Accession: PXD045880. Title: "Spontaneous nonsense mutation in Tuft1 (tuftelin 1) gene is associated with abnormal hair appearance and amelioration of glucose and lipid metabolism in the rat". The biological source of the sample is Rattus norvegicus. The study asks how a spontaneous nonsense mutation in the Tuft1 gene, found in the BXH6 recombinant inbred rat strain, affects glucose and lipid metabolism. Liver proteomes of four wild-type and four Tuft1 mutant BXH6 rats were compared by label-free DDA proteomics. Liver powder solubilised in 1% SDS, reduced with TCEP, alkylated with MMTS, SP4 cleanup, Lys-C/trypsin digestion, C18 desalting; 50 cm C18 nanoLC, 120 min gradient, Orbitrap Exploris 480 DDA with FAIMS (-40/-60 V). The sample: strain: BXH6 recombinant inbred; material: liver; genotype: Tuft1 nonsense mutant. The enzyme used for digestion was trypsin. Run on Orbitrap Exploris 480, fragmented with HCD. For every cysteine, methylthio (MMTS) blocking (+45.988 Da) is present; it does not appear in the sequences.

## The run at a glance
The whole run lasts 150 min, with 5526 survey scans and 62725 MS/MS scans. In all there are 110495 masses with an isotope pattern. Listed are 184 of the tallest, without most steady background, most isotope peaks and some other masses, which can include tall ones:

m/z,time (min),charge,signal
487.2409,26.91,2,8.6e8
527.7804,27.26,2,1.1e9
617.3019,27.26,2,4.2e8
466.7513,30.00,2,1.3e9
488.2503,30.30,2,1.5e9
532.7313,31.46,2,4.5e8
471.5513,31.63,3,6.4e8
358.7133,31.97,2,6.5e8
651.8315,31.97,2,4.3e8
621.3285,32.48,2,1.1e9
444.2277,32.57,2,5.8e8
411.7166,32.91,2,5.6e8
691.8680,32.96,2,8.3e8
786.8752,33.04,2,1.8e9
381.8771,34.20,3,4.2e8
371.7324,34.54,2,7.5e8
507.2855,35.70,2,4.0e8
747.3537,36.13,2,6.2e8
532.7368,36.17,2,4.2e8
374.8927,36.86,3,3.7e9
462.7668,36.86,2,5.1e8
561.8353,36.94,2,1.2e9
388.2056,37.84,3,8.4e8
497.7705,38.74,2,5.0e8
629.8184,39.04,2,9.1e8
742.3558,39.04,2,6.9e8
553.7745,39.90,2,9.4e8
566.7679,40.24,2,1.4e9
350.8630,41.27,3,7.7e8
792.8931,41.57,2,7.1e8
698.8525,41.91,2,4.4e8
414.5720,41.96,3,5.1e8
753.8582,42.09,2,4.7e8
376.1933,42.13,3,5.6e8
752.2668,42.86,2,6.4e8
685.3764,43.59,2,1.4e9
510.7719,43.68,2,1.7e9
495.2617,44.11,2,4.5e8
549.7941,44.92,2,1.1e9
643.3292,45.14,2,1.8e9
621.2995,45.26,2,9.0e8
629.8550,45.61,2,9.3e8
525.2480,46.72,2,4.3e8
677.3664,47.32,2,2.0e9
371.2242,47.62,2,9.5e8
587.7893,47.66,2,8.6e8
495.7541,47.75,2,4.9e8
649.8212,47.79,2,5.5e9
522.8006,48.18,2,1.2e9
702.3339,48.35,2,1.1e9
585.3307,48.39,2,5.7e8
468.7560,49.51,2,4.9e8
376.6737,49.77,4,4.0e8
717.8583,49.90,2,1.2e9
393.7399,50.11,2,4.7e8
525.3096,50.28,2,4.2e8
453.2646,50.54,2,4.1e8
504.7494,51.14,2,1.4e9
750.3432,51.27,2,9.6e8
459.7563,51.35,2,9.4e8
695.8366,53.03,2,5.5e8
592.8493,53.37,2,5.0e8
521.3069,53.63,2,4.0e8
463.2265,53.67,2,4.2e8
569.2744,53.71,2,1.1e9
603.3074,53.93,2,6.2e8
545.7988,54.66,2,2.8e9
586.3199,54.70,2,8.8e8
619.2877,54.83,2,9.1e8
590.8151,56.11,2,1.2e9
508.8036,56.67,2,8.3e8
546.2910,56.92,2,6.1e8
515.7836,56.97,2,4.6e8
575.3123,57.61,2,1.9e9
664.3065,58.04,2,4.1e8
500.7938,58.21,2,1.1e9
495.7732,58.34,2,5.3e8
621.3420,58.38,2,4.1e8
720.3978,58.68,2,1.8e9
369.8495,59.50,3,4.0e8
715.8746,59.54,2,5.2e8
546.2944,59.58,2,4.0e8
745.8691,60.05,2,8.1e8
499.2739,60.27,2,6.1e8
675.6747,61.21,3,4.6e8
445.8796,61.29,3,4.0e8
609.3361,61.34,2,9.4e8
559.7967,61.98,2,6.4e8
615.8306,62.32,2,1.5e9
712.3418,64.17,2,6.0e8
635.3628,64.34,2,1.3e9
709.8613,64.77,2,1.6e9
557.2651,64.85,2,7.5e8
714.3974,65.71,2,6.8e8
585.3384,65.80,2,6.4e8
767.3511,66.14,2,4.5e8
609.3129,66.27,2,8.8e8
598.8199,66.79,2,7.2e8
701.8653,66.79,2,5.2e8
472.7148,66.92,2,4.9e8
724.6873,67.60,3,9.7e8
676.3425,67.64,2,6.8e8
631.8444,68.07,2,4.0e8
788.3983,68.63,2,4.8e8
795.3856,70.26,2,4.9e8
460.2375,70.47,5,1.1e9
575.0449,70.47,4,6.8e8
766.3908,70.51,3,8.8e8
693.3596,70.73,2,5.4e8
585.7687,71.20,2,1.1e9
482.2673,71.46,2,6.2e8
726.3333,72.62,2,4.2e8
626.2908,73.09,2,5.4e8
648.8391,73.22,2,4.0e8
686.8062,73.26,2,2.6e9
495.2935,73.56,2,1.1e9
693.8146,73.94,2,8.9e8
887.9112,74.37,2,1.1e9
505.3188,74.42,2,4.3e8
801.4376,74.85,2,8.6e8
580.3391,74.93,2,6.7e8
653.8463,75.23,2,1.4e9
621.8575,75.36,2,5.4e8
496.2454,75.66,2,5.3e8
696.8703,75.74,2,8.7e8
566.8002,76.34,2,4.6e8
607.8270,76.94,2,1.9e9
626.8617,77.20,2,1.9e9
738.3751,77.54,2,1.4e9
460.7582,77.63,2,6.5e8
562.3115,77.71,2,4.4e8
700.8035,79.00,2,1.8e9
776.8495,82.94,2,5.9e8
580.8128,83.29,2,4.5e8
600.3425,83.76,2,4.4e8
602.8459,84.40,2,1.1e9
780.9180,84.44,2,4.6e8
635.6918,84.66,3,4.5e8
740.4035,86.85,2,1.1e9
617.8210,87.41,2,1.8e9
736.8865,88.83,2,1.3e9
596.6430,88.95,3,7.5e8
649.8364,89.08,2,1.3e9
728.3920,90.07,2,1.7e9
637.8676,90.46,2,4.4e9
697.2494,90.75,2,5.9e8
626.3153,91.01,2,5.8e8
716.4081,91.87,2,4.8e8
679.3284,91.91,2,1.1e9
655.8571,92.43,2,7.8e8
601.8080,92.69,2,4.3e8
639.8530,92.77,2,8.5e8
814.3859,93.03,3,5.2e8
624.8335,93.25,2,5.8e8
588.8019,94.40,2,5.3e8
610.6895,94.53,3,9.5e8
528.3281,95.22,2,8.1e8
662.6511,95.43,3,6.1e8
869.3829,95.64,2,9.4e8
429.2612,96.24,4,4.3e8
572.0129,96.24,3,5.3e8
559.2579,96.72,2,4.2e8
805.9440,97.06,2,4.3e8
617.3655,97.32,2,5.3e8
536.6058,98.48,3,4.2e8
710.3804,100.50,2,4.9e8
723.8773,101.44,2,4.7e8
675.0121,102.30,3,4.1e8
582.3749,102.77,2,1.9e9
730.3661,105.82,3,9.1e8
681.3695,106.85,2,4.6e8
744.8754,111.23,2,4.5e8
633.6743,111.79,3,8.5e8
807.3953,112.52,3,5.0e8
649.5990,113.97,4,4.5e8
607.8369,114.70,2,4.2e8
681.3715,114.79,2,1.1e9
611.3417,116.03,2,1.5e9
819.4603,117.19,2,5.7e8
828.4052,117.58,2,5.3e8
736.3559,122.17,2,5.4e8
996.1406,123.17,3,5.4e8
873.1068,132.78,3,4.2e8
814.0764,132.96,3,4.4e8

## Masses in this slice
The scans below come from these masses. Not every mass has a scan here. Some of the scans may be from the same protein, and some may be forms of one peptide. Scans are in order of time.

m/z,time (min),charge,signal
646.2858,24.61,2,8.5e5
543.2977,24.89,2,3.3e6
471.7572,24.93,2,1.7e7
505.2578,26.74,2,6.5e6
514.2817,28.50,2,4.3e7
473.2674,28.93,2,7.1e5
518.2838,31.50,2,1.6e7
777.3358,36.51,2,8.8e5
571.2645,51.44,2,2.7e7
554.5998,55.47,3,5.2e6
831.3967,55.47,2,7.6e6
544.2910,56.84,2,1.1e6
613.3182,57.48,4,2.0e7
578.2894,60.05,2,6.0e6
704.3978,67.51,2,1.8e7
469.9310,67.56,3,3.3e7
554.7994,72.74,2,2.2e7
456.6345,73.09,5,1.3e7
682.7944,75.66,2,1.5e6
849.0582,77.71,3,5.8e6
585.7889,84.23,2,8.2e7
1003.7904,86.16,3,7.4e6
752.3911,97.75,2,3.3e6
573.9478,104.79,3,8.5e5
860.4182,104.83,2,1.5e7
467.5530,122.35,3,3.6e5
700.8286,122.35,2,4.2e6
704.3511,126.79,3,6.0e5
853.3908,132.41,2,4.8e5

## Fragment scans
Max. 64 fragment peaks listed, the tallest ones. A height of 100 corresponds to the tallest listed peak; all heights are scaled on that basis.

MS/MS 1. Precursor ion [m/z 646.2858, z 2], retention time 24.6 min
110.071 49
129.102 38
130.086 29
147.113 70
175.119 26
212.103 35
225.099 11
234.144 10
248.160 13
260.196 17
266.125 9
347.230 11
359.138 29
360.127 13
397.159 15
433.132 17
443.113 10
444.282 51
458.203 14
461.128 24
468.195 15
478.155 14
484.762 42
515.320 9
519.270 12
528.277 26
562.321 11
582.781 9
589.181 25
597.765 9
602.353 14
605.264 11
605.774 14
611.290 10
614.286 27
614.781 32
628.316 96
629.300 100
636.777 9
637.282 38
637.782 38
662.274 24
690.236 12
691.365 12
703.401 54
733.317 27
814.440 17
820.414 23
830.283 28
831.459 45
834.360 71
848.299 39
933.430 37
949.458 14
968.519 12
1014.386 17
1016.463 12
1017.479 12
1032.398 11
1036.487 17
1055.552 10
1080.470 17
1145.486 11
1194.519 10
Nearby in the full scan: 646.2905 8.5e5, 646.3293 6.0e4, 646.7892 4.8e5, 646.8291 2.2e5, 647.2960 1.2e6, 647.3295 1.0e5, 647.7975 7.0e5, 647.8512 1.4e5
Identified fragments: y1 = 147.113 | y7 = 703.401 | y4 = 444.282 | imm H = 110.071 | y8 = 831.459 | y9²⁺ = 484.762 | b8 = 848.299 | parent-NH3²⁺ = 637.782 | parent-H2O²⁺ = 637.282 | y1-H2O = 129.102 | y1-NH3 = 130.086 | y10²⁺ = 528.277 | b5 = 589.181 | b4 = 461.128 | y2 = 260.196 | y8-NH3 = 814.440 | a4 = 433.132 | b10-H2O = 1014.386 | y6 = 602.353 | b6 = 690.236 | y10-H2O²⁺ = 519.270 | y9 = 968.519 | y3 = 347.230 | SH internal = 225.099 | b10 = 1032.398 | b11 = 1145.486 | b4-H2O = 443.113 | y10 = 1055.552 | HQ internal = 266.125 | y5 = 515.320
Possible sequences:
- SCSHQTSAPSLK [90%]

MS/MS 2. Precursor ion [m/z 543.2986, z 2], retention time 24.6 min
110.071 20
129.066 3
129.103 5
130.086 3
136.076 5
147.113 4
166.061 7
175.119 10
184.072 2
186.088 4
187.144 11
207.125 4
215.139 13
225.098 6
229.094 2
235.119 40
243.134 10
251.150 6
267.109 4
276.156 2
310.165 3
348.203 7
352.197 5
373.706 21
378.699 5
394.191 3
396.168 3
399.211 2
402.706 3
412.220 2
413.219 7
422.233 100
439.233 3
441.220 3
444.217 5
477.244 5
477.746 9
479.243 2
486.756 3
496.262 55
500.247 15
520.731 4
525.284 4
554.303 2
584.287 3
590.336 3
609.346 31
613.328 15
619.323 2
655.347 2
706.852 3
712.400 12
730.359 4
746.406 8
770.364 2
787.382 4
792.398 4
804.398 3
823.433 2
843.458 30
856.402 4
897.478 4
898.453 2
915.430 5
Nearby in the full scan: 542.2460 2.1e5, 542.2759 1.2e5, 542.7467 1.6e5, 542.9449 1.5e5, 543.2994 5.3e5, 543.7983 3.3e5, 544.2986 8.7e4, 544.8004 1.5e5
Identified fragments: y7²⁺ = 422.233 | y4 = 496.262 | PH internal = 235.119 | y5 = 609.346 | y7 = 843.458 | y6²⁺ = 373.706 | imm H = 110.071 | a2 = 215.139 | y1 = 175.119 | b2 = 243.134 | y8-H2O²⁺ = 477.746 | y6 = 746.406 | PHL internal = 348.203 | SH internal = 225.098 | HL internal = 251.150 | b4 = 477.244 | PH-CO internal = 207.125 | y8²⁺ = 486.756 | y3 = 399.211
Possible sequences:
- IEPHLPSHR [99%]
Looks chimeric with: TIHSYQGQVISHEK, 3+, precursor 542.95. Ions: y1 = 147.113 | y2 = 276.156 | b3 = 352.197 | b4 = 439.233 | y4 = 500.247 | y5 = 613.328 | y6 = 712.400 | y8 = 897.478 | b8 = 915.430

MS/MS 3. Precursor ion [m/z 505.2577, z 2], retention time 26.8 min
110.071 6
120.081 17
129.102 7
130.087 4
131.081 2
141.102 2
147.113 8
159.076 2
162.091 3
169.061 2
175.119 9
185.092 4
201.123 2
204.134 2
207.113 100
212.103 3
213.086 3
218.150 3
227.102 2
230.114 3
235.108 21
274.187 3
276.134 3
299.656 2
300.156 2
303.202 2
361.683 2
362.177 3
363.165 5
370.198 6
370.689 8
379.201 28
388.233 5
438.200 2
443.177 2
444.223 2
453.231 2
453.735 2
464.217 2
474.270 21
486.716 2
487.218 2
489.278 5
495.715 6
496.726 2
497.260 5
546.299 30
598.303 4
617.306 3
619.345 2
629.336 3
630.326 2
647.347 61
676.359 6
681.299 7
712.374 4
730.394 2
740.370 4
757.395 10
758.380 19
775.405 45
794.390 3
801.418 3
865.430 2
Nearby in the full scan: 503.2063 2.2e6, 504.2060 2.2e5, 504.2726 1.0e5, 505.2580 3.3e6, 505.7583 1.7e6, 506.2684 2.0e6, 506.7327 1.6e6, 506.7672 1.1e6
Identified fragments: a2 = 207.113 | y6 = 647.347 | y7 = 775.405 | y5 = 546.299 | y7-H2O²⁺ = 379.201 | b2 = 235.108 | y7-NH3 = 758.380 | imm F = 120.081 | y7-H2O = 757.395 | y1 = 175.119 | y4 = 489.278 | y3 = 388.233 | b3 = 363.165 | y2 = 274.187 | y6-H2O = 629.336 | QT internal = 230.114 | QT-H2O internal = 212.103 | FQ internal = 276.134 | y6-NH3 = 630.326 | y8-NH3²⁺ = 453.231 | TG-CO internal = 131.081 | TG internal = 159.076 | b4 = 464.217
Possible sequences:
- SFQTGTNVR [99%]

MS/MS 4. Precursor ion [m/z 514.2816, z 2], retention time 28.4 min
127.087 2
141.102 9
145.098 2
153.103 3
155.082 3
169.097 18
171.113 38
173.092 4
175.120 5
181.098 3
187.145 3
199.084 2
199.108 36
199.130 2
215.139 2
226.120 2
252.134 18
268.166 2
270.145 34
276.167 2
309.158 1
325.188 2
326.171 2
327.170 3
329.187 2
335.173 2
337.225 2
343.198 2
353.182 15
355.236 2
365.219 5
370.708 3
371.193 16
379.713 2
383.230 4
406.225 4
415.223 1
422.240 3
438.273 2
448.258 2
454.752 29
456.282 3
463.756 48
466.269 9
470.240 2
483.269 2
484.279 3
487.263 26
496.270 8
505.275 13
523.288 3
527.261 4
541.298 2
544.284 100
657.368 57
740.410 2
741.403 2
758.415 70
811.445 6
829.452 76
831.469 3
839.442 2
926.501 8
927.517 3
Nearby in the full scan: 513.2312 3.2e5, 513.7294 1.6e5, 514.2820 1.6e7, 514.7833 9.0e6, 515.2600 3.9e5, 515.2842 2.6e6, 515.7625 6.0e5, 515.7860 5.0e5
Identified fragments: y5 = 544.284 | y8 = 829.452 | y7 = 758.415 | y6 = 657.368 | y9²⁺ = 463.756 | a2 = 171.113 | b2 = 199.108 | b3 = 270.145 | y9-H2O²⁺ = 454.752 | y4 = 487.263 | b3-H2O = 252.134 | PA internal = 169.097 | b4 = 371.193 | b4-H2O = 353.182 | parent-H2O²⁺ = 505.275 | PA-CO internal = 141.102 | b5-H2O = 466.269 | y9 = 926.501 | y8-H2O = 811.445 | y1 = 175.120 | y8-H2O²⁺ = 406.225 | y5-NH3 = 527.261 | PATL internal = 383.230 | AT internal = 173.092 | b5 = 484.279 | y7-H2O²⁺ = 370.708 | a5 = 456.282 | b2-H2O = 181.098 | GP internal = 155.082 | b6-H2O = 523.288 | TL-CO internal = 187.145 | y7²⁺ = 379.713 | a4 = 343.198 | y2 = 276.167 | LGP internal = 268.166 | y4-NH3 = 470.240 | GP-CO internal = 127.087 | y6²⁺ = 329.187 | y7-H2O = 740.410 | TL internal = 215.139 | AT-CO internal = 145.098 | b6 = 541.298
Possible sequences:
- TPATLGPNTR [99%]

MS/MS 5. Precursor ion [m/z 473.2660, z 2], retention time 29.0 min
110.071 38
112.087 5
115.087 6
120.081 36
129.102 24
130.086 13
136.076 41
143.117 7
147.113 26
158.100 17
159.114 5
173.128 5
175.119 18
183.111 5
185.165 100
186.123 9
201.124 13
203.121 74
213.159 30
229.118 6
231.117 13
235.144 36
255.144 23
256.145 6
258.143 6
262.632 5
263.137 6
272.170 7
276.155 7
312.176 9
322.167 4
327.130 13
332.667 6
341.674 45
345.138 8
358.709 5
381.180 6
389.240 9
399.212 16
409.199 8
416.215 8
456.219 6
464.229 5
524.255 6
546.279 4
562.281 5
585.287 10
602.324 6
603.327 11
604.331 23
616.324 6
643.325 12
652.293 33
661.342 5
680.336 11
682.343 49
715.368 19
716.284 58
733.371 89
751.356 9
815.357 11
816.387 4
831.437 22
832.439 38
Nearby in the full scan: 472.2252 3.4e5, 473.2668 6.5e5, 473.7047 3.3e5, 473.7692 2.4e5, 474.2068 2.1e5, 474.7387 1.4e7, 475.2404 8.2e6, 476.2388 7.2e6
Identified fragments: a2 = 185.165 | y6 = 733.371 | y7 = 832.439 | b2 = 213.159 | y1 = 147.113 | y1-H2O = 129.102 | y5 = 604.331 | y6-H2O = 715.368 | y1-NH3 = 130.086 | ESQ-H2O internal = 327.130 | y3 = 389.240 | ESQ internal = 345.138 | y2 = 276.155 | y2-H2O = 258.143
Possible sequences:
- LVESQLEK [99%]

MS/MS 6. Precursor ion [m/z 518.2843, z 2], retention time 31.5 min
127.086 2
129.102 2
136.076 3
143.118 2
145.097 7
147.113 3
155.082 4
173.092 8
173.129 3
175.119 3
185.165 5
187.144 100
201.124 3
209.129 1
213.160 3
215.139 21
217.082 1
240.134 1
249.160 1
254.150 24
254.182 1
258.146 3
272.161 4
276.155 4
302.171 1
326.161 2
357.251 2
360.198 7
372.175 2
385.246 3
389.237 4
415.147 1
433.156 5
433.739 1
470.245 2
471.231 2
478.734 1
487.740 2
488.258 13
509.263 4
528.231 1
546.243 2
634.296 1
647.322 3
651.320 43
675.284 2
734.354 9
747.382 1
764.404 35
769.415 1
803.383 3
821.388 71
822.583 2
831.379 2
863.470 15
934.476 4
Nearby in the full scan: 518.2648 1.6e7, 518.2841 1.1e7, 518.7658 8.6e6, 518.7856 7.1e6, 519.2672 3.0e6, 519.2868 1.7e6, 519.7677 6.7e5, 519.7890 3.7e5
Identified fragments: y5 = 651.320 | y6 = 764.404 | b3-H2O = 254.150 | y7 = 863.470 | y4 = 488.258 | b2 = 173.092 | y3 = 360.198 | a2 = 145.097 | b3 = 272.161 | b2-H2O = 155.082 | b4 = 385.246 | imm Y = 136.076 | y1 = 175.119 | y4-H2O = 470.245 | y5²⁺ = 326.161 | y4-NH3 = 471.231 | a4 = 357.251 | y5-NH3 = 634.296 | y6-NH3 = 747.382
Possible sequences:
- ATVLYQGQR [99%]

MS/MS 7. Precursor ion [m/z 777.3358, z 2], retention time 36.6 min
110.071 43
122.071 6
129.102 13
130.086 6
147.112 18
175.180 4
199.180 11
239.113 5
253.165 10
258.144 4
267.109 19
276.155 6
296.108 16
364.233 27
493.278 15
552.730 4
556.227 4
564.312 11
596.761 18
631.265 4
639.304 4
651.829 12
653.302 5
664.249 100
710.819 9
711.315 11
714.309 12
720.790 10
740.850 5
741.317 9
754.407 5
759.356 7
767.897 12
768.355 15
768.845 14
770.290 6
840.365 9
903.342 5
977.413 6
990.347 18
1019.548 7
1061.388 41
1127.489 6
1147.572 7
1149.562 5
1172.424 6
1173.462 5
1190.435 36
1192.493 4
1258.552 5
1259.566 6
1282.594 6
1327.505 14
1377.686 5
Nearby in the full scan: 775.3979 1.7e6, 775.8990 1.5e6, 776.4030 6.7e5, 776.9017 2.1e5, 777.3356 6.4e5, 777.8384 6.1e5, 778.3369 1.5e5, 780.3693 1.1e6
Identified fragments: y11²⁺ = 664.249 | imm H = 110.071 | y9 = 1061.388 | y10 = 1190.435 | b3 = 364.233 | HE internal = 267.109 | y8 = 990.347 | y1 = 147.112 | y2 = 296.108 | b4 = 493.278 | y1-H2O = 129.102 | b5 = 564.312 | a2 = 199.180 | y12²⁺ = 720.790 | y1-NH3 = 130.086 | y10-H2O = 1172.424 | b11 isotope = 1259.566 | HE-CO internal = 239.113 | b11 = 1258.552
Possible sequences:
- IIHEAGYSEEECK [99%]

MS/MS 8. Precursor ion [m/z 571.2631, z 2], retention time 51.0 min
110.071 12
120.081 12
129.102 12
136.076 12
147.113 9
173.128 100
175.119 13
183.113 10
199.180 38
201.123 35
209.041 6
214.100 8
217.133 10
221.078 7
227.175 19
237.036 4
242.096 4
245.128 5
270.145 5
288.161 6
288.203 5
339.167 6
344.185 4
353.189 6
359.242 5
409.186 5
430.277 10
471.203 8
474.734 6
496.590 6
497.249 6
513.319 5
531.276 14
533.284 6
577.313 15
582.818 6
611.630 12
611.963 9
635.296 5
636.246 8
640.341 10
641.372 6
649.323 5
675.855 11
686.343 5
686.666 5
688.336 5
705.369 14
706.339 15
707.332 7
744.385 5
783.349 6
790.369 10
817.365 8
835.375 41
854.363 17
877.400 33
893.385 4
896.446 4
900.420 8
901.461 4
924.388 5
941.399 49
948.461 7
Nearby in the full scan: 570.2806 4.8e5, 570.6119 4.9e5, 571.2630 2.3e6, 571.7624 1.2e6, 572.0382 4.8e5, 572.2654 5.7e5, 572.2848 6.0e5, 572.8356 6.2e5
Identified fragments: a2 = 173.128 | y8 = 941.399 | b2 = 201.123 | y8-CH4SO = 877.400 | y7 = 854.363 | y5 = 577.313 | y6 = 705.369 | y1 = 175.119 | y4 = 430.277 | b2-H2O = 183.113 | y7-CH4SO = 790.369 | y8²⁺ = 471.203 | y6²⁺ = 353.189 | SC-CO internal = 209.041 | y6-CH4SO = 641.372 | y2 = 288.203 | b3-H2O = 270.145 | y3 = 359.242 | SC internal = 237.036
Possible sequences:
- SLSCQM[Oxidation]AALR [99%]

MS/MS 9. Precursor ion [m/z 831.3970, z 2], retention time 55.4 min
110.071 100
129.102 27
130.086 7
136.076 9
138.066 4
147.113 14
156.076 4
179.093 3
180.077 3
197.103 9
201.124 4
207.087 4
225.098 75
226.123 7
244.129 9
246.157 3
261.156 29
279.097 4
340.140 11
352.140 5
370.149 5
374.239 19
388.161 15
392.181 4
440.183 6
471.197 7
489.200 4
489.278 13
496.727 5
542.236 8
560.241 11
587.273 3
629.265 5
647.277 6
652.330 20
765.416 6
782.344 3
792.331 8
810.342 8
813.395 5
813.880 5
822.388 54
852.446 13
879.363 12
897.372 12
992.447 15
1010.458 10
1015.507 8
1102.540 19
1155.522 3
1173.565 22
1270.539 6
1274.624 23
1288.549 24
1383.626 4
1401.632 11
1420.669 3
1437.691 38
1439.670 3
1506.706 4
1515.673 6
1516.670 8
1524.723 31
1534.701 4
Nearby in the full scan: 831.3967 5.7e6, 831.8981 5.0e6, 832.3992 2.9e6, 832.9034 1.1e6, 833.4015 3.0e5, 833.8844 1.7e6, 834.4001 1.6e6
Identified fragments: imm H = 110.071 | b2 = 225.098 | parent-H2O²⁺ = 822.388 | y12 = 1437.691 | y13 = 1524.723 | y2 = 261.156 | y1-H2O = 129.102 | b11 = 1288.549 | y11 = 1274.624 | y5 = 652.330 | y3 = 374.239 | y9 = 1102.540 | b9-H2O = 992.447 | b3 = 388.161 | y1 = 147.113 | y7 = 852.446 | b8 = 897.372 | b8-H2O = 879.363 | b5 = 560.241 | b12 = 1401.632 | b9 = 1010.458 | y2-NH3 = 244.129 | a2 = 197.103 | imm Y = 136.076 | y8 = 1015.507 | b7 = 810.342 | b7-H2O = 792.331 | b13 isotope = 1516.670 | b5-H2O = 542.236 | b4-H2O = 471.197 | y1-NH3 = 130.086 | b6 = 647.277 | b11-H2O = 1270.539 | b8-H2O²⁺ = 440.183 | b13 = 1515.673 | y6 = 765.416 | b9-H2O²⁺ = 496.727 | b6-H2O = 629.265 | b3-H2O = 370.149 | b12-H2O = 1383.626 | b2-H2O = 207.087 | YD internal = 279.097 | y13-H2O = 1506.706 | IYD internal = 392.181 | SI internal = 201.124 | y12-NH3 = 1420.669 | a7 = 782.344
Possible sequences:
- HSYTASYSIYDLNK [99%]

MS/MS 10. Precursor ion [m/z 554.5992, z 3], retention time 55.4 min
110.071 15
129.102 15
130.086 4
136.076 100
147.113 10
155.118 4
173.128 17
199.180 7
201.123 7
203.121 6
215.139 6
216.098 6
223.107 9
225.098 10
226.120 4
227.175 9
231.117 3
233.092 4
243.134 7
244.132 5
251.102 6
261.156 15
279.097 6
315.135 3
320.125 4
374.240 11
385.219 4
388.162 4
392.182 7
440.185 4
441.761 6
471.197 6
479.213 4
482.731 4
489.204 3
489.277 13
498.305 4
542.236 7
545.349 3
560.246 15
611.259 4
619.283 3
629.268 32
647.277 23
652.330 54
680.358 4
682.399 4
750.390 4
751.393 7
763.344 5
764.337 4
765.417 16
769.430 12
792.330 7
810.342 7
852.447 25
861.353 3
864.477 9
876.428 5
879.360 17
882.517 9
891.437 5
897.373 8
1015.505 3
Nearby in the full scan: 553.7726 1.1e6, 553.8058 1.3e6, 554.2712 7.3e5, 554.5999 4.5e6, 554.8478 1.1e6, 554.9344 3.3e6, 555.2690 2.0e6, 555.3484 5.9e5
The same neutral mass as scan 9, in a different charge state and at about the same time. Shared peaks include that scan's b8, y1, y2, y3, y5, y6, y7 and y8.
Identified fragments: imm Y = 136.076 | y5 = 652.330 | b6-H2O = 629.268 | y7 = 852.447 | b6 = 647.277 | SI-CO internal = 173.128 | b8-H2O = 879.360 | y6 = 765.417 | b5 = 560.246 | y2 = 261.156 | imm H = 110.071 | y1-H2O = 129.102 | y3 = 374.240 | y1 = 147.113 | b2 = 225.098 | SY-CO internal = 223.107 | b8 = 897.373 | b7 = 810.342 | IYD internal = 392.182 | b7-H2O = 792.330 | b5-H2O = 542.236 | SI internal = 201.123 | b4-H2O = 471.197 | YD internal = 279.097 | SY internal = 251.102 | y2-NH3 = 244.132 | b3 = 388.162 | SY-H2O internal = 233.092 | SIYD internal = 479.213 | b8-H2O²⁺ = 440.185 | y1-NH3 = 130.086 | b4 = 489.204 | b6-H2O²⁺ = 315.135 | a6 = 619.283 | y8 = 1015.505
Possible sequences:
- HSYTASYSIYDLNK [99%]

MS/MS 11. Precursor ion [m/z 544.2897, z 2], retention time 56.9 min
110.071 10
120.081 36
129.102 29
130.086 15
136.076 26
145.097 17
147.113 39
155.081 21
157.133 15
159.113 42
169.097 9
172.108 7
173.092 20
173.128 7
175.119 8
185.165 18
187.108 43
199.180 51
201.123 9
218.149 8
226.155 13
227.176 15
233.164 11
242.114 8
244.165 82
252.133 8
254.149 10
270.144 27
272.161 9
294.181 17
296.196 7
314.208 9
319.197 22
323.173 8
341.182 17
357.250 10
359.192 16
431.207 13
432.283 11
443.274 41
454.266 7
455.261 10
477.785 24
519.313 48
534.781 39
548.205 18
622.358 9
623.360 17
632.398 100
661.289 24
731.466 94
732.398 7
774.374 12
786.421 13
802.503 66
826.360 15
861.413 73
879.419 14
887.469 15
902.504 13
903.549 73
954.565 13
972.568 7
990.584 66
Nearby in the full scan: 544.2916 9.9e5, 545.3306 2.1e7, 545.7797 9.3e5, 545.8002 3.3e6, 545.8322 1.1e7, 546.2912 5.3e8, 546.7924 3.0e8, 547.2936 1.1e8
Identified fragments: y7 = 861.413 | a2 = 199.180 | y5 = 661.289 | y4 = 548.205 | b2 = 227.176 | y7²⁺ = 431.207 | y6 = 774.374 | imm H = 110.071 | b3 = 314.208 | y1 = 175.119 | b3-H2O = 296.196
Possible sequences:
- LISIIHSCR [98%]

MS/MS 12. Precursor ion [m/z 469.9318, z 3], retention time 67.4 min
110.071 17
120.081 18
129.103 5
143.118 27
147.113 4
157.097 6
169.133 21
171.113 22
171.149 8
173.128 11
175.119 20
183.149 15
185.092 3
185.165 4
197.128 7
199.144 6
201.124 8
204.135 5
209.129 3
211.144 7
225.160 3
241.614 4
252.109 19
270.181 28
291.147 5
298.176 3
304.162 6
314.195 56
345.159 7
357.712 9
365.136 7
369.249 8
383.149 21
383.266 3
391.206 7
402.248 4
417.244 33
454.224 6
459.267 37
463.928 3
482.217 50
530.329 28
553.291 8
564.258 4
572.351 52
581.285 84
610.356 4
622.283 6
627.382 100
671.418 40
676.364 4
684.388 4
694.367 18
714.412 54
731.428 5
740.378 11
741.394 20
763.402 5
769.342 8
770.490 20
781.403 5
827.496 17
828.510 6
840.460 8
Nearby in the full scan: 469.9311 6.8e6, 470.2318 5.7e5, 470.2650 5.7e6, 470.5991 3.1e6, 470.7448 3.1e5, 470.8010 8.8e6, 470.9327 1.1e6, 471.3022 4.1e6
Identified fragments: y5 = 627.382 | b5 = 581.285 | y5²⁺ = 314.195 | y6 = 714.412 | b4 = 482.217 | y3 = 417.244 | y4 = 530.329 | b3 = 383.149 | y1 = 175.119 | b2 = 252.109 | b6 = 694.367 | y7 = 827.496 | imm H = 110.071 | PI-CO internal = 183.149 | IS-CO internal = 173.128 | y6²⁺ = 357.712 | IS internal = 201.124 | a5 = 553.291 | VV-CO internal = 171.149 | b7²⁺ = 391.206 | PI internal = 211.144 | b3-H2O = 365.136 | NMV internal = 345.159 | SP-CO internal = 157.097 | a4 = 454.224 | VV internal = 199.144 | y2 = 304.162 | b7 = 781.403 | b5²⁺ = 291.147 | b4²⁺ = 241.614 | y5-NH3 = 610.356 | b6-H2O = 676.364 | b5-NH3 = 564.258 | y3²⁺ = 209.129 | SP internal = 185.092 | ISP internal = 298.176 | parent-H2O³⁺ = 463.928
Possible sequences:
- HNMVVISPILER [99%]
Looks chimeric with: GIVVLGINR, 2+, precursor 470.80. Ions: b2 = 171.113 | b3 = 270.181 | b4 = 369.249 | y3 = 402.248 | y4 = 459.267 | y5 = 572.351 | y6 = 671.418 | y7 = 770.490

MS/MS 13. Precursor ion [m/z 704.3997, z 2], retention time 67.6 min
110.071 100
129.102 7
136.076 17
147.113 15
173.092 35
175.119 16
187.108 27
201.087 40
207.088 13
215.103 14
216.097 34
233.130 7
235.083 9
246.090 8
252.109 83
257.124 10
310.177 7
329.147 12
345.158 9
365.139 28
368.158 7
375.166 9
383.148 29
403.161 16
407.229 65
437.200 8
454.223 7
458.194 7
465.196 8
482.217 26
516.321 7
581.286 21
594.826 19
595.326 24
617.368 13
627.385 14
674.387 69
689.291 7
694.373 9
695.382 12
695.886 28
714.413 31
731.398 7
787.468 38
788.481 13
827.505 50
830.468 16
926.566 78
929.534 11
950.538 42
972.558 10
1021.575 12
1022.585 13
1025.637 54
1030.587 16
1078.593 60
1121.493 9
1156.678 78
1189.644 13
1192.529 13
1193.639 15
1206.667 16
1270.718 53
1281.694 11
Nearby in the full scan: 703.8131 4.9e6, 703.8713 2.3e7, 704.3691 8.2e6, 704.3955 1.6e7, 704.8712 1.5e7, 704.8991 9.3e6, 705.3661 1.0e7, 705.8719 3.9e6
The same neutral mass as scan 12, at another charge and at about the same time. Shared peaks include scan 12's b3, b4, b5, b6, y1, y5, y6 and y7.
Identified fragments: imm H = 110.071 | b2 = 252.109 | y10 = 1156.678 | y8 = 926.566 | y9 = 1025.637 | y11 = 1270.718 | y7 = 827.505 | y6 = 714.413 | b3 = 383.148 | parent-NH3²⁺ = 695.886 | b3-H2O = 365.139 | b4 = 482.217 | b5 = 581.286 | y1 = 175.119 | y5 = 627.385 | parent-H2O²⁺ = 695.382 | b2-NH3 = 235.083 | b6 = 694.373 | NMV internal = 345.158 | NM internal = 246.090 | b4-NH3 = 465.196 | a4 = 454.223
Possible sequences:
- HNMVVISPILER [90%]
Looks chimeric with: AEQGAYLGPLPYK, 2+, precursor 703.87. Ions: y1 = 147.113 | b2 = 201.087 | y2 = 310.177 | b3 = 329.147 | y3 = 407.229 | y5 = 617.368 | y6 = 674.387 | y7 = 787.468 | y8 = 950.538 | y9 = 1021.575 | y10 = 1078.593

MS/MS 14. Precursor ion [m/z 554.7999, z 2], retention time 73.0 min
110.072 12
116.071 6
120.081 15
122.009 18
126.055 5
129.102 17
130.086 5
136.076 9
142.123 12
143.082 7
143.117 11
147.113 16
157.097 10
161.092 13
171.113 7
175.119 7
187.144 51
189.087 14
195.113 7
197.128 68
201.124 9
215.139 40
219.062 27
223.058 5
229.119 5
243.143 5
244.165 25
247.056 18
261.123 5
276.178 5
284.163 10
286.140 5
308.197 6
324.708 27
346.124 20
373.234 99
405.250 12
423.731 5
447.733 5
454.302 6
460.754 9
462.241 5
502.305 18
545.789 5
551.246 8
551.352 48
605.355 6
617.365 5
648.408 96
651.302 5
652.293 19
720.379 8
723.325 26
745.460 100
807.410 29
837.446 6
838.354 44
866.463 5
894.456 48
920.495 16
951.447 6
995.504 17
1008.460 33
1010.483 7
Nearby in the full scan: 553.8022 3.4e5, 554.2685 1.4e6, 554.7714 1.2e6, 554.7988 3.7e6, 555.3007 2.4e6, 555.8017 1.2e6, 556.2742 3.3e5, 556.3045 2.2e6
Identified fragments: y7 = 745.460 | y7²⁺ = 373.234 | y6 = 648.408 | b2-H2O = 197.128 | a2 = 187.144 | y8 = 894.456 | y5 = 551.352 | b2 = 215.139 | y6²⁺ = 324.708 | CP-CO internal = 219.062 | y2 = 244.165 | b3-H2O = 346.124 | PPPPI internal = 502.305 | CP internal = 247.056 | y9 = 995.504 | y1-H2O = 129.102 | y1 = 147.113 | PPPI internal = 405.250 | PP internal = 195.113 | PPI internal = 308.197 | y4 = 454.302 | y5²⁺ = 276.178 | parent-H2O²⁺ = 545.789 | y1-NH3 = 130.086 | y8²⁺ = 447.733
Possible sequences:
- ITCPPPPIPK [99%]

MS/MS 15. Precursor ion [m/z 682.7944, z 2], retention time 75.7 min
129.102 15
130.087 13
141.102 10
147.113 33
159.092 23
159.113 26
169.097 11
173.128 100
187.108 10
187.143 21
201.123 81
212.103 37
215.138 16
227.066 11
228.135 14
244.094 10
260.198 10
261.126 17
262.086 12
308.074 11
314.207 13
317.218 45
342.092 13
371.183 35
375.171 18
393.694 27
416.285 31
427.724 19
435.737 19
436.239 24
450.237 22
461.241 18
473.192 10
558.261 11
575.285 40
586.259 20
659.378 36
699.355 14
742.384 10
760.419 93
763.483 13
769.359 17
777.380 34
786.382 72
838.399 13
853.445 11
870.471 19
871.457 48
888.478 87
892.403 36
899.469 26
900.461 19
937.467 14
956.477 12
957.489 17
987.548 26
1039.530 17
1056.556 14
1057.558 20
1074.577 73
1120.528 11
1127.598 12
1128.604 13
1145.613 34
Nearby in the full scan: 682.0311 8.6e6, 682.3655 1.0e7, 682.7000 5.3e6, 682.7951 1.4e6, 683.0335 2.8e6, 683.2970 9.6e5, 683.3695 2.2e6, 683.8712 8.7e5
Identified fragments: y7 = 892.403 | y6 = 777.380 | y1 = 147.113 | imm W = 159.092 | y1-H2O = 129.102 | y1-NH3 = 130.087 | b3-H2O = 342.092 | y9 = 1120.528 | b2-H2O = 227.066 | b4 = 473.192
Possible sequences:
- EDDLDSWDLEK [90%]

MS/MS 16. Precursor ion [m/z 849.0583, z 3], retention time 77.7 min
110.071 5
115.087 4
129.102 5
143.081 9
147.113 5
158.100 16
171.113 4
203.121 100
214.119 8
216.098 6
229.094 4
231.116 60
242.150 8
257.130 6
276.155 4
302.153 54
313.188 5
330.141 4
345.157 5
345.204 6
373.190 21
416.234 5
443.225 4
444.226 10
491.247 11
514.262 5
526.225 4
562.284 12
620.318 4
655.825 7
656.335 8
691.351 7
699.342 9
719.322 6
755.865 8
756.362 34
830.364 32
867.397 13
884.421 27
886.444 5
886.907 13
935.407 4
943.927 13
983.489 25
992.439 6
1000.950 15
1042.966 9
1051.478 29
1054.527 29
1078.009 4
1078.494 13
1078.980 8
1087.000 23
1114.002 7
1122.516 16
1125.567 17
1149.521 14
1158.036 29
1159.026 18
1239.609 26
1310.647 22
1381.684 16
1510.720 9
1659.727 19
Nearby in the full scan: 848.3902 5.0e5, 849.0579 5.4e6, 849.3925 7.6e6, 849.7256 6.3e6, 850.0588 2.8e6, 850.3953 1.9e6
Identified fragments: a2 = 203.121 | b2 = 231.116 | b3 = 302.153 | y7 = 756.362 | y16²⁺ = 830.364 | y23²⁺ = 1158.036 | y20²⁺ = 1051.478 | y10 = 1054.527 | y8 = 884.421 | y12 = 1239.609 | y9 = 983.489 | y21²⁺ = 1087.000 | y13 = 1310.647 | b4 = 373.190 | y16 = 1659.727 | y11 = 1125.567 | y22²⁺ = 1122.516 | y14 = 1381.684 | y19²⁺ = 1000.950 | y23-NH3²⁺ = 1149.521 | y18²⁺ = 943.927 | y17²⁺ = 886.907 | y8-NH3 = 867.397 | y5 = 562.284 | y4 = 491.247 | b5 = 444.226 | y15 = 1510.720 | y20-NH3²⁺ = 1042.966 | y6 = 699.342 | AA internal = 143.081 | AAA internal = 214.119 | VAA internal = 242.150 | y15²⁺ = 755.865 | y14²⁺ = 691.351 | y13²⁺ = 655.825 | y22-NH3²⁺ = 1114.002 | b20²⁺ = 992.439 | TN internal = 216.098 | a5 = 416.234 | y1 = 147.113 | y1-H2O = 129.102 | imm H = 110.071 | VAAA internal = 313.188 | b9 = 886.444 | y18-NH3²⁺ = 935.407 | TNNL internal = 443.225 | y2 = 276.155 | AA-CO internal = 115.087 | NN internal = 229.094 | TNN internal = 330.141 | VA internal = 171.113
Possible sequences:
- MVAAATNNLCEAANAAVQGHASQEK [99%]

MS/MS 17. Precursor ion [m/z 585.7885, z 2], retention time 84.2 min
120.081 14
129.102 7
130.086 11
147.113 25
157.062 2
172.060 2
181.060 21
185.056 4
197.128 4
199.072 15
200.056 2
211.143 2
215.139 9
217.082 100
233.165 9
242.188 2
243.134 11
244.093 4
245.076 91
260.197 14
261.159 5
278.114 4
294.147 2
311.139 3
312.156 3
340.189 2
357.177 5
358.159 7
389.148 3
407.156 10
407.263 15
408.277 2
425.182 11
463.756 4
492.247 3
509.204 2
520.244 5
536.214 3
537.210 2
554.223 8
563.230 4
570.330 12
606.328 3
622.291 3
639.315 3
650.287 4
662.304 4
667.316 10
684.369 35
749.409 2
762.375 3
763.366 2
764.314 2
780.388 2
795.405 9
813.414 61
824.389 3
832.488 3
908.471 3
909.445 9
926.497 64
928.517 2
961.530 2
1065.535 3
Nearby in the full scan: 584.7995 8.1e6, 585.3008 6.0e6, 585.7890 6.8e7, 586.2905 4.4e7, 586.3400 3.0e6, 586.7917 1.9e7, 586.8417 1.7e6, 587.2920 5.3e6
Identified fragments: a2 = 217.082 | b2 = 245.076 | y7 = 926.497 | y6 = 813.414 | y5 = 684.369 | y1 = 147.113 | y3 = 407.263 | imm F = 120.081 | y2 = 260.197 | y4 = 570.330 | y1-NH3 = 130.086 | EL internal = 243.134 | NYF internal = 425.182 | ENY internal = 407.156 | y6-H2O = 795.405 | FI-CO internal = 233.165 | EL-CO internal = 215.139 | ENYF internal = 554.223 | b3 = 358.159 | y1-H2O = 129.102 | LEN internal = 357.177 | FI internal = 261.159 | LENY internal = 520.244 | EN internal = 244.093 | NY internal = 278.114 | y7²⁺ = 463.756 | ENY-H2O internal = 389.148 | YF internal = 311.139 | b6 = 764.314 | y2-H2O = 242.188
Possible sequences:
- DELENYFIK [99%]

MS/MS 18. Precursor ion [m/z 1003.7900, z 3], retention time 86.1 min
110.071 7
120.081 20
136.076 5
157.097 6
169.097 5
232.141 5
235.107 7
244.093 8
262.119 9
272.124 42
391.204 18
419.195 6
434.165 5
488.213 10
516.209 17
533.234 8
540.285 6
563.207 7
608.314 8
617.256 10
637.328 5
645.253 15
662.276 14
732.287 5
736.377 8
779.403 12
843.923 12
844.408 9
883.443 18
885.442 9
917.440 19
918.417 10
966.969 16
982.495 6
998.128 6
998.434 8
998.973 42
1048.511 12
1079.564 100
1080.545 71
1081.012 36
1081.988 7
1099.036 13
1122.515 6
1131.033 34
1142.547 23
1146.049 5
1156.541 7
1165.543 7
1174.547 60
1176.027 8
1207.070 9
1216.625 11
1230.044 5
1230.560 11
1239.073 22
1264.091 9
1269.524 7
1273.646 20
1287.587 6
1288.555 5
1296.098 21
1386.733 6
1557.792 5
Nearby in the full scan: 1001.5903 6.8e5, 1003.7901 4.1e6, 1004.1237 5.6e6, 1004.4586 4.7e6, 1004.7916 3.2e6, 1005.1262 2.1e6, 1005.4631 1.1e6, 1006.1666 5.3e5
Identified fragments: y9 = 1079.564 | y20²⁺ = 1174.547 | y17²⁺ = 998.973 | b3 = 272.124 | y19²⁺ = 1131.033 | y20-CH4SO²⁺ = 1142.547 | y21²⁺ = 1239.073 | y22²⁺ = 1296.098 | imm F = 120.081 | y11 = 1273.646 | y16²⁺ = 917.440 | y7 = 883.443 | b5-NH3 = 516.209 | y17-CH4SO²⁺ = 966.969 | b6-NH3 = 645.253 | b6 = 662.276 | y19-CH4SO²⁺ = 1099.036 | y14²⁺ = 779.403 | y15²⁺ = 843.923 | y10 = 1216.625 | y21-NH3²⁺ = 1230.560 | FN internal = 262.119 | y16-CH4SO²⁺ = 885.442 | y22-CH4SO²⁺ = 1264.091 | y21-CH4SO²⁺ = 1207.070 | NE internal = 244.093 | y5 = 608.314 | b5 = 533.234 | y6 = 736.377 | y20-H2O²⁺ = 1165.543 | imm H = 110.071 | y22-NH3²⁺ = 1287.587 | b2 = 157.097 | y9²⁺ = 540.285 | y12 = 1386.733 | b4 = 419.195 | y19-NH3²⁺ = 1122.515 | y14 = 1557.792 | GDFN internal = 434.165 | y11²⁺ = 637.328 | y2 = 232.141 | b7-NH3 = 732.287 | imm Y = 136.076
Possible sequences:
- VGDFNESTYYM[Oxidation]EGNLGHPVFQTQFGR [99%]

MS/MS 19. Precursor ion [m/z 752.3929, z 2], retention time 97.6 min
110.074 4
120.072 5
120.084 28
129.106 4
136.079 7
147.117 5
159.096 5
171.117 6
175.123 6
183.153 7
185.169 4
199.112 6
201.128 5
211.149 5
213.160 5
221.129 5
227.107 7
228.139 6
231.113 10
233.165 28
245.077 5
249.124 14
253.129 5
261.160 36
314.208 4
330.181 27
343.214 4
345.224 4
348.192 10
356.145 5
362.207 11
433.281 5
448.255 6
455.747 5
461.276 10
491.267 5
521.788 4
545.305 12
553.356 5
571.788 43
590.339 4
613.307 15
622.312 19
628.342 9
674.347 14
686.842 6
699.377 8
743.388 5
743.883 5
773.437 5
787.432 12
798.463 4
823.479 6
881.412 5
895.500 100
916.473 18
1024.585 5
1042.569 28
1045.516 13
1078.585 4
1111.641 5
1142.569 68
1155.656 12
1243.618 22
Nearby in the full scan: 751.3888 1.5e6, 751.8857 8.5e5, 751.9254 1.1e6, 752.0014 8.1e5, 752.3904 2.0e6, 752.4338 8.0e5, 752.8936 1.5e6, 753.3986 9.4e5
Identified fragments: y10 = 1142.569 | y10²⁺ = 571.788 | b2 = 261.160 | a2 = 233.165 | y11 = 1243.618 | y11²⁺ = 622.312 | y8 = 916.473 | y11-H2O²⁺ = 613.307 | y6 = 674.347 | FT internal = 249.124 | y9 = 1045.516 | y7 = 787.432 | y5 = 545.305 | b3 = 362.207 | FT-H2O internal = 231.113 | y12-H2O²⁺ = 686.842 | PEE internal = 356.145 | parent-H2O²⁺ isotope = 743.883 | parent-H2O²⁺ = 743.388 | FT-CO internal = 221.129 | y3 = 345.224
Possible sequences:
- IFTPEELEAEIGR [99%]

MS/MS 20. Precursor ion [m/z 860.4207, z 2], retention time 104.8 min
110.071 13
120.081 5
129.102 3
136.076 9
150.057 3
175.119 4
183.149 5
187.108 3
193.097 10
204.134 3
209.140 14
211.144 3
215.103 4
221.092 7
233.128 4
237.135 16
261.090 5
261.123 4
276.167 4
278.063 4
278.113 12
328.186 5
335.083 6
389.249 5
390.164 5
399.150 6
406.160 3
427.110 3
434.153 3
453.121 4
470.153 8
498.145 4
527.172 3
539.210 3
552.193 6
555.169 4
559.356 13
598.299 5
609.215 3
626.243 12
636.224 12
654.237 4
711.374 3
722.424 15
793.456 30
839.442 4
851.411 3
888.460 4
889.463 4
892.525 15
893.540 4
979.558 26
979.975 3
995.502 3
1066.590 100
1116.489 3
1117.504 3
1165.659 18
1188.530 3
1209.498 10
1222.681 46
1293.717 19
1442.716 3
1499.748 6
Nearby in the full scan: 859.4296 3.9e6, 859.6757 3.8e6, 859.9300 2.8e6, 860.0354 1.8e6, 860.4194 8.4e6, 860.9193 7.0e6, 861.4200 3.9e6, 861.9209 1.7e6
Identified fragments: y10 = 1066.590 | y12 = 1222.681 | y7 = 793.456 | y9 = 979.558 | y13 = 1293.717 | y11 = 1165.659 | y8 = 892.525 | y6 = 722.424 | y5 = 559.356 | b7-H2O = 636.224 | b3 = 278.113 | a7 = 626.243 | a2 = 193.097 | imm Y = 136.076 | a5 = 470.153 | b2 = 221.092 | GCAG internal = 335.083 | y15 = 1499.748 | y3 = 389.249 | b7 = 654.237 | GCA internal = 278.063 | b6 = 555.169 | b5 = 498.145 | y2 = 276.167 | y1 = 175.119 | y14 = 1442.716 | a6 = 527.172 | VS internal = 187.108 | b4 = 427.110 | parent-H2O²⁺ = 851.411
Possible sequences:
- GYGCAGVSSVAYGLLTR [99%]

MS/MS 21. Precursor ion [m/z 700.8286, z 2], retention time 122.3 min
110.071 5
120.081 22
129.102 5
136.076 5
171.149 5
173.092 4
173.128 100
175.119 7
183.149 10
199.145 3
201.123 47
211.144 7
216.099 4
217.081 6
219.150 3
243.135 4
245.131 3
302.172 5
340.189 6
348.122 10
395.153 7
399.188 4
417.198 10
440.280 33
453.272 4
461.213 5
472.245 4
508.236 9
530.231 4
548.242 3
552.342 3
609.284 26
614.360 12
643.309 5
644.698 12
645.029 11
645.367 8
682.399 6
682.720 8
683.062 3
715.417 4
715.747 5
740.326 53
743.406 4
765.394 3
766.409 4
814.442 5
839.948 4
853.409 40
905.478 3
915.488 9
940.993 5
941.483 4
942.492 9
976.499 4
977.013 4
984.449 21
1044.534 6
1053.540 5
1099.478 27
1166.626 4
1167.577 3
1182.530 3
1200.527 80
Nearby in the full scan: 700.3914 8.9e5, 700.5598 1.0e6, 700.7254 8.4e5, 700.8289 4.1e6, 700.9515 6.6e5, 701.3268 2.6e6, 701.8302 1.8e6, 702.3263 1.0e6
Identified fragments: a2 = 173.128 | y10 = 1200.527 | y6 = 740.326 | b2 = 201.123 | y7 = 853.409 | y9 = 1099.478 | y5 = 609.284 | y8 = 984.449 | b4 = 417.198 | TDM internal = 348.122 | y4 = 508.236 | y1 = 175.119 | y3 = 395.153 | TD internal = 217.081 | b3 = 302.172 | b6-H2O = 643.309 | b5-H2O = 530.231 | b4-H2O = 399.188 | ML internal = 245.131 | b5 = 548.242
Possible sequences:
- TVTDMLMTICAR [99%]

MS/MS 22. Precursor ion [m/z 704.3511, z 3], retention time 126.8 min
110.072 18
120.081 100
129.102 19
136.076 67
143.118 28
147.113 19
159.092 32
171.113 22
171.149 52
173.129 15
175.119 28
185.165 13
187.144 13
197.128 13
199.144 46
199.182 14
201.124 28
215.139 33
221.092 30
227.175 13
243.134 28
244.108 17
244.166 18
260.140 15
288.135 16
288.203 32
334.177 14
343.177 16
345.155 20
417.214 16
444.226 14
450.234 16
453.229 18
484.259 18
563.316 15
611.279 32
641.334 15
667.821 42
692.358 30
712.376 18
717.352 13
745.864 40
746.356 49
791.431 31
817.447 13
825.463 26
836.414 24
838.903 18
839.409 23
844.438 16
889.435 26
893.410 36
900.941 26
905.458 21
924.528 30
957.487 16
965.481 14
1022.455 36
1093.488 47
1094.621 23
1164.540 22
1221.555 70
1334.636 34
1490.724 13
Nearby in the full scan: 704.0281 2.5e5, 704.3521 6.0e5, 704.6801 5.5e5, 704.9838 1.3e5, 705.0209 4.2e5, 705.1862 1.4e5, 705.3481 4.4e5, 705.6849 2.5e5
Identified fragments: imm F = 120.081 | y11 = 1221.555 | imm Y = 136.076 | y6 = 746.356 | y9 = 1093.488 | y12²⁺ = 667.821 | y14²⁺ = 745.864 | y8 = 1022.455 | y7 = 893.410 | y12 = 1334.636 | IT internal = 215.139 | y11²⁺ = 611.279 | imm W = 159.092 | b2 = 221.092 | y1 = 175.119 | GI-CO internal = 143.118 | y16²⁺ = 889.435 | y15²⁺ isotope = 839.409 | GI internal = 171.113 | y10 = 1164.540 | TWG internal = 345.155 | y15²⁺ = 838.903 | imm H = 110.072 | y4 = 484.259 | WG internal = 244.108 | TW internal = 288.135 | WGV internal = 343.177 | b4-H2O = 417.214 | TW-CO internal = 260.140 | y18-H2O²⁺ = 965.481 | b3 = 334.177 | TWGV internal = 444.226 | IT-H2O internal = 197.128 | y14 = 1490.724 | IT-CO internal = 187.144 | y13²⁺ = 717.352
Possible sequences:
- YGITWGVLGAAEFCLHTAR [99%]
Looks chimeric with: VVIEACDELGIVLAHTDLR, 3+, precursor 704.71. Ions: b2 = 199.144 | y2 = 288.203 | y5 = 641.334 | y6 = 712.376 | y7 = 825.463 | y8 = 924.528

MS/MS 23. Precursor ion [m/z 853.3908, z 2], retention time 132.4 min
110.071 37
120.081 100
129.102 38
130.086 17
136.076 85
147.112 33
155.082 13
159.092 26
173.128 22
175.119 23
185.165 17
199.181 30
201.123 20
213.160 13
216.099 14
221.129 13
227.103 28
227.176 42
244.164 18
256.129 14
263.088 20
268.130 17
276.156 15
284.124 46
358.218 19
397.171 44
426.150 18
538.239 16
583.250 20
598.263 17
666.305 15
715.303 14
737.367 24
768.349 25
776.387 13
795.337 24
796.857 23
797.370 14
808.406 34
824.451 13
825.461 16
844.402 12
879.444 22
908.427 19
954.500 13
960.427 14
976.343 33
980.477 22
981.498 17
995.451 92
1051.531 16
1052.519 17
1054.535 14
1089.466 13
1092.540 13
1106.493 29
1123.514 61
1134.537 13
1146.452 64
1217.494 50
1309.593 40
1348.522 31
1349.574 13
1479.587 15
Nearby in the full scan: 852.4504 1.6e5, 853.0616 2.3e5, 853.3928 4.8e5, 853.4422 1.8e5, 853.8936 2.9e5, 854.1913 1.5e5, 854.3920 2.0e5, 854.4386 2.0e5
Identified fragments: y8 = 995.451 | y9 = 1123.514 | GPE internal = 284.124 | b4 = 397.171 | y10 = 1309.593 | y1-H2O = 129.102 | y1 = 147.112 | y9-NH3 = 1106.493 | imm W = 159.092 | y12²⁺ = 768.349 | y6 = 795.337 | y13²⁺ = 796.857 | b5 = 583.250 | y7 = 908.427 | y1-NH3 = 130.086 | b3 = 268.130 | y4 = 538.239 | y5 = 666.305 | y2 = 276.156
Possible sequences:
- [Acetyl]-AGPEWQSLEQCLEK [90%]

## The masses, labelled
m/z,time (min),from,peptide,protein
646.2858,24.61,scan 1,SCSHQTSAPSLK,Rragc
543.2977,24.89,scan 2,IEPHLPSHR,Dpp4
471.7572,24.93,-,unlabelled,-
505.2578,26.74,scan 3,SFQTGTNVR,Sec24a
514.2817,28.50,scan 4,TPATLGPNTR,Ugt2b17 (or a close relative)
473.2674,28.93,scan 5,LVESQLEK,Asgr1
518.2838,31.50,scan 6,ATVLYQGQR,Apoh
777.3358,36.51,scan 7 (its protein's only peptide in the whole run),IIHEAGYSEEECK,Gnai1 (rests on one peptide)
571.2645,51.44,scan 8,SLSCQM[Oxidation]AALR,Asgr1
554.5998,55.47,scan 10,HSYTASYSIYDLNK,Dpp4
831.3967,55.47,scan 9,HSYTASYSIYDLNK,Dpp4
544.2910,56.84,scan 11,LISIIHSCR,Esyt1
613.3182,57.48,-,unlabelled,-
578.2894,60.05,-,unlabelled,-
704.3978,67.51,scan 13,HNMVVISPILER,Upb1
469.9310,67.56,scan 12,HNMVVISPILER,Upb1
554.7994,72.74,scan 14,ITCPPPPIPK,Apoh
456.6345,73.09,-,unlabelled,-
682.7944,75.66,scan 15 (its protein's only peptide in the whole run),EDDLDSWDLEK,C2cd2 (rests on one peptide)
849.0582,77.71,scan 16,MVAAATNNLCEAANAAVQGHASQEK,Tln1
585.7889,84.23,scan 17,DELENYFIK,Ugt2b17
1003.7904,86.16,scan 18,VGDFNESTYYM[Oxidation]EGNLGHPVFQTQFGR,Upb1
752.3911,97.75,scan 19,IFTPEELEAEIGR,Hspa13
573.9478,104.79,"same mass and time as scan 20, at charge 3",GYGCAGVSSVAYGLLTR,Gcdh
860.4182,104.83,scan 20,GYGCAGVSSVAYGLLTR,Gcdh
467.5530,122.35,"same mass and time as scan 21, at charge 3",TVTDMLMTICAR,Tln1
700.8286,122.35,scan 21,TVTDMLMTICAR,Tln1
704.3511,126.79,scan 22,YGITWGVLGAAEFCLHTAR,Gcdh
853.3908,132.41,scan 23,[Acetyl]-AGPEWQSLEQCLEK,Upb1

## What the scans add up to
- Scans 2, 9 and 10: 2 peptides of Dipeptidyl peptidase 4 (Dpp4, P14740). These scans cover residues 124-137 and 174-182 of its 767 residues.
- Scans 4 and 17: 2 peptides of UDP-glucuronosyltransferase 2B17 (Ugt2b17, P08542). These scans cover residues 84-92 and 344-353 of its 530 residues. 1 of the peptides could also come from a close relative.
- Scans 5 and 8: 2 peptides of Asialoglycoprotein receptor 1 (Asgr1, P02706). These scans cover residues 103-110 and 135-144 of its 284 residues.
- Scans 6 and 14: 2 peptides of Beta-2-glycoprotein 1 (Apoh, P26644). These scans cover residues 92-101 and 223-231 of its 297 residues.
- Scans 12, 13, 18 and 23: 3 peptides of Beta-ureidopropionase (Upb1, Q03248). These scans cover residues 2-15, 158-169 and 202-227 of its 393 residues.
- Scans 16 and 21: 2 peptides of Talin 1 (Tln1, G3V852). These scans cover residues 107-118 and 2448-2472 of its 2590 residues.
- Scans 20 and 22: 2 peptides of Glutaryl-CoA dehydrogenase, mitochondrial (Gcdh, A6IY64). These scans cover residues 121-137 and 304-322 of its 447 residues.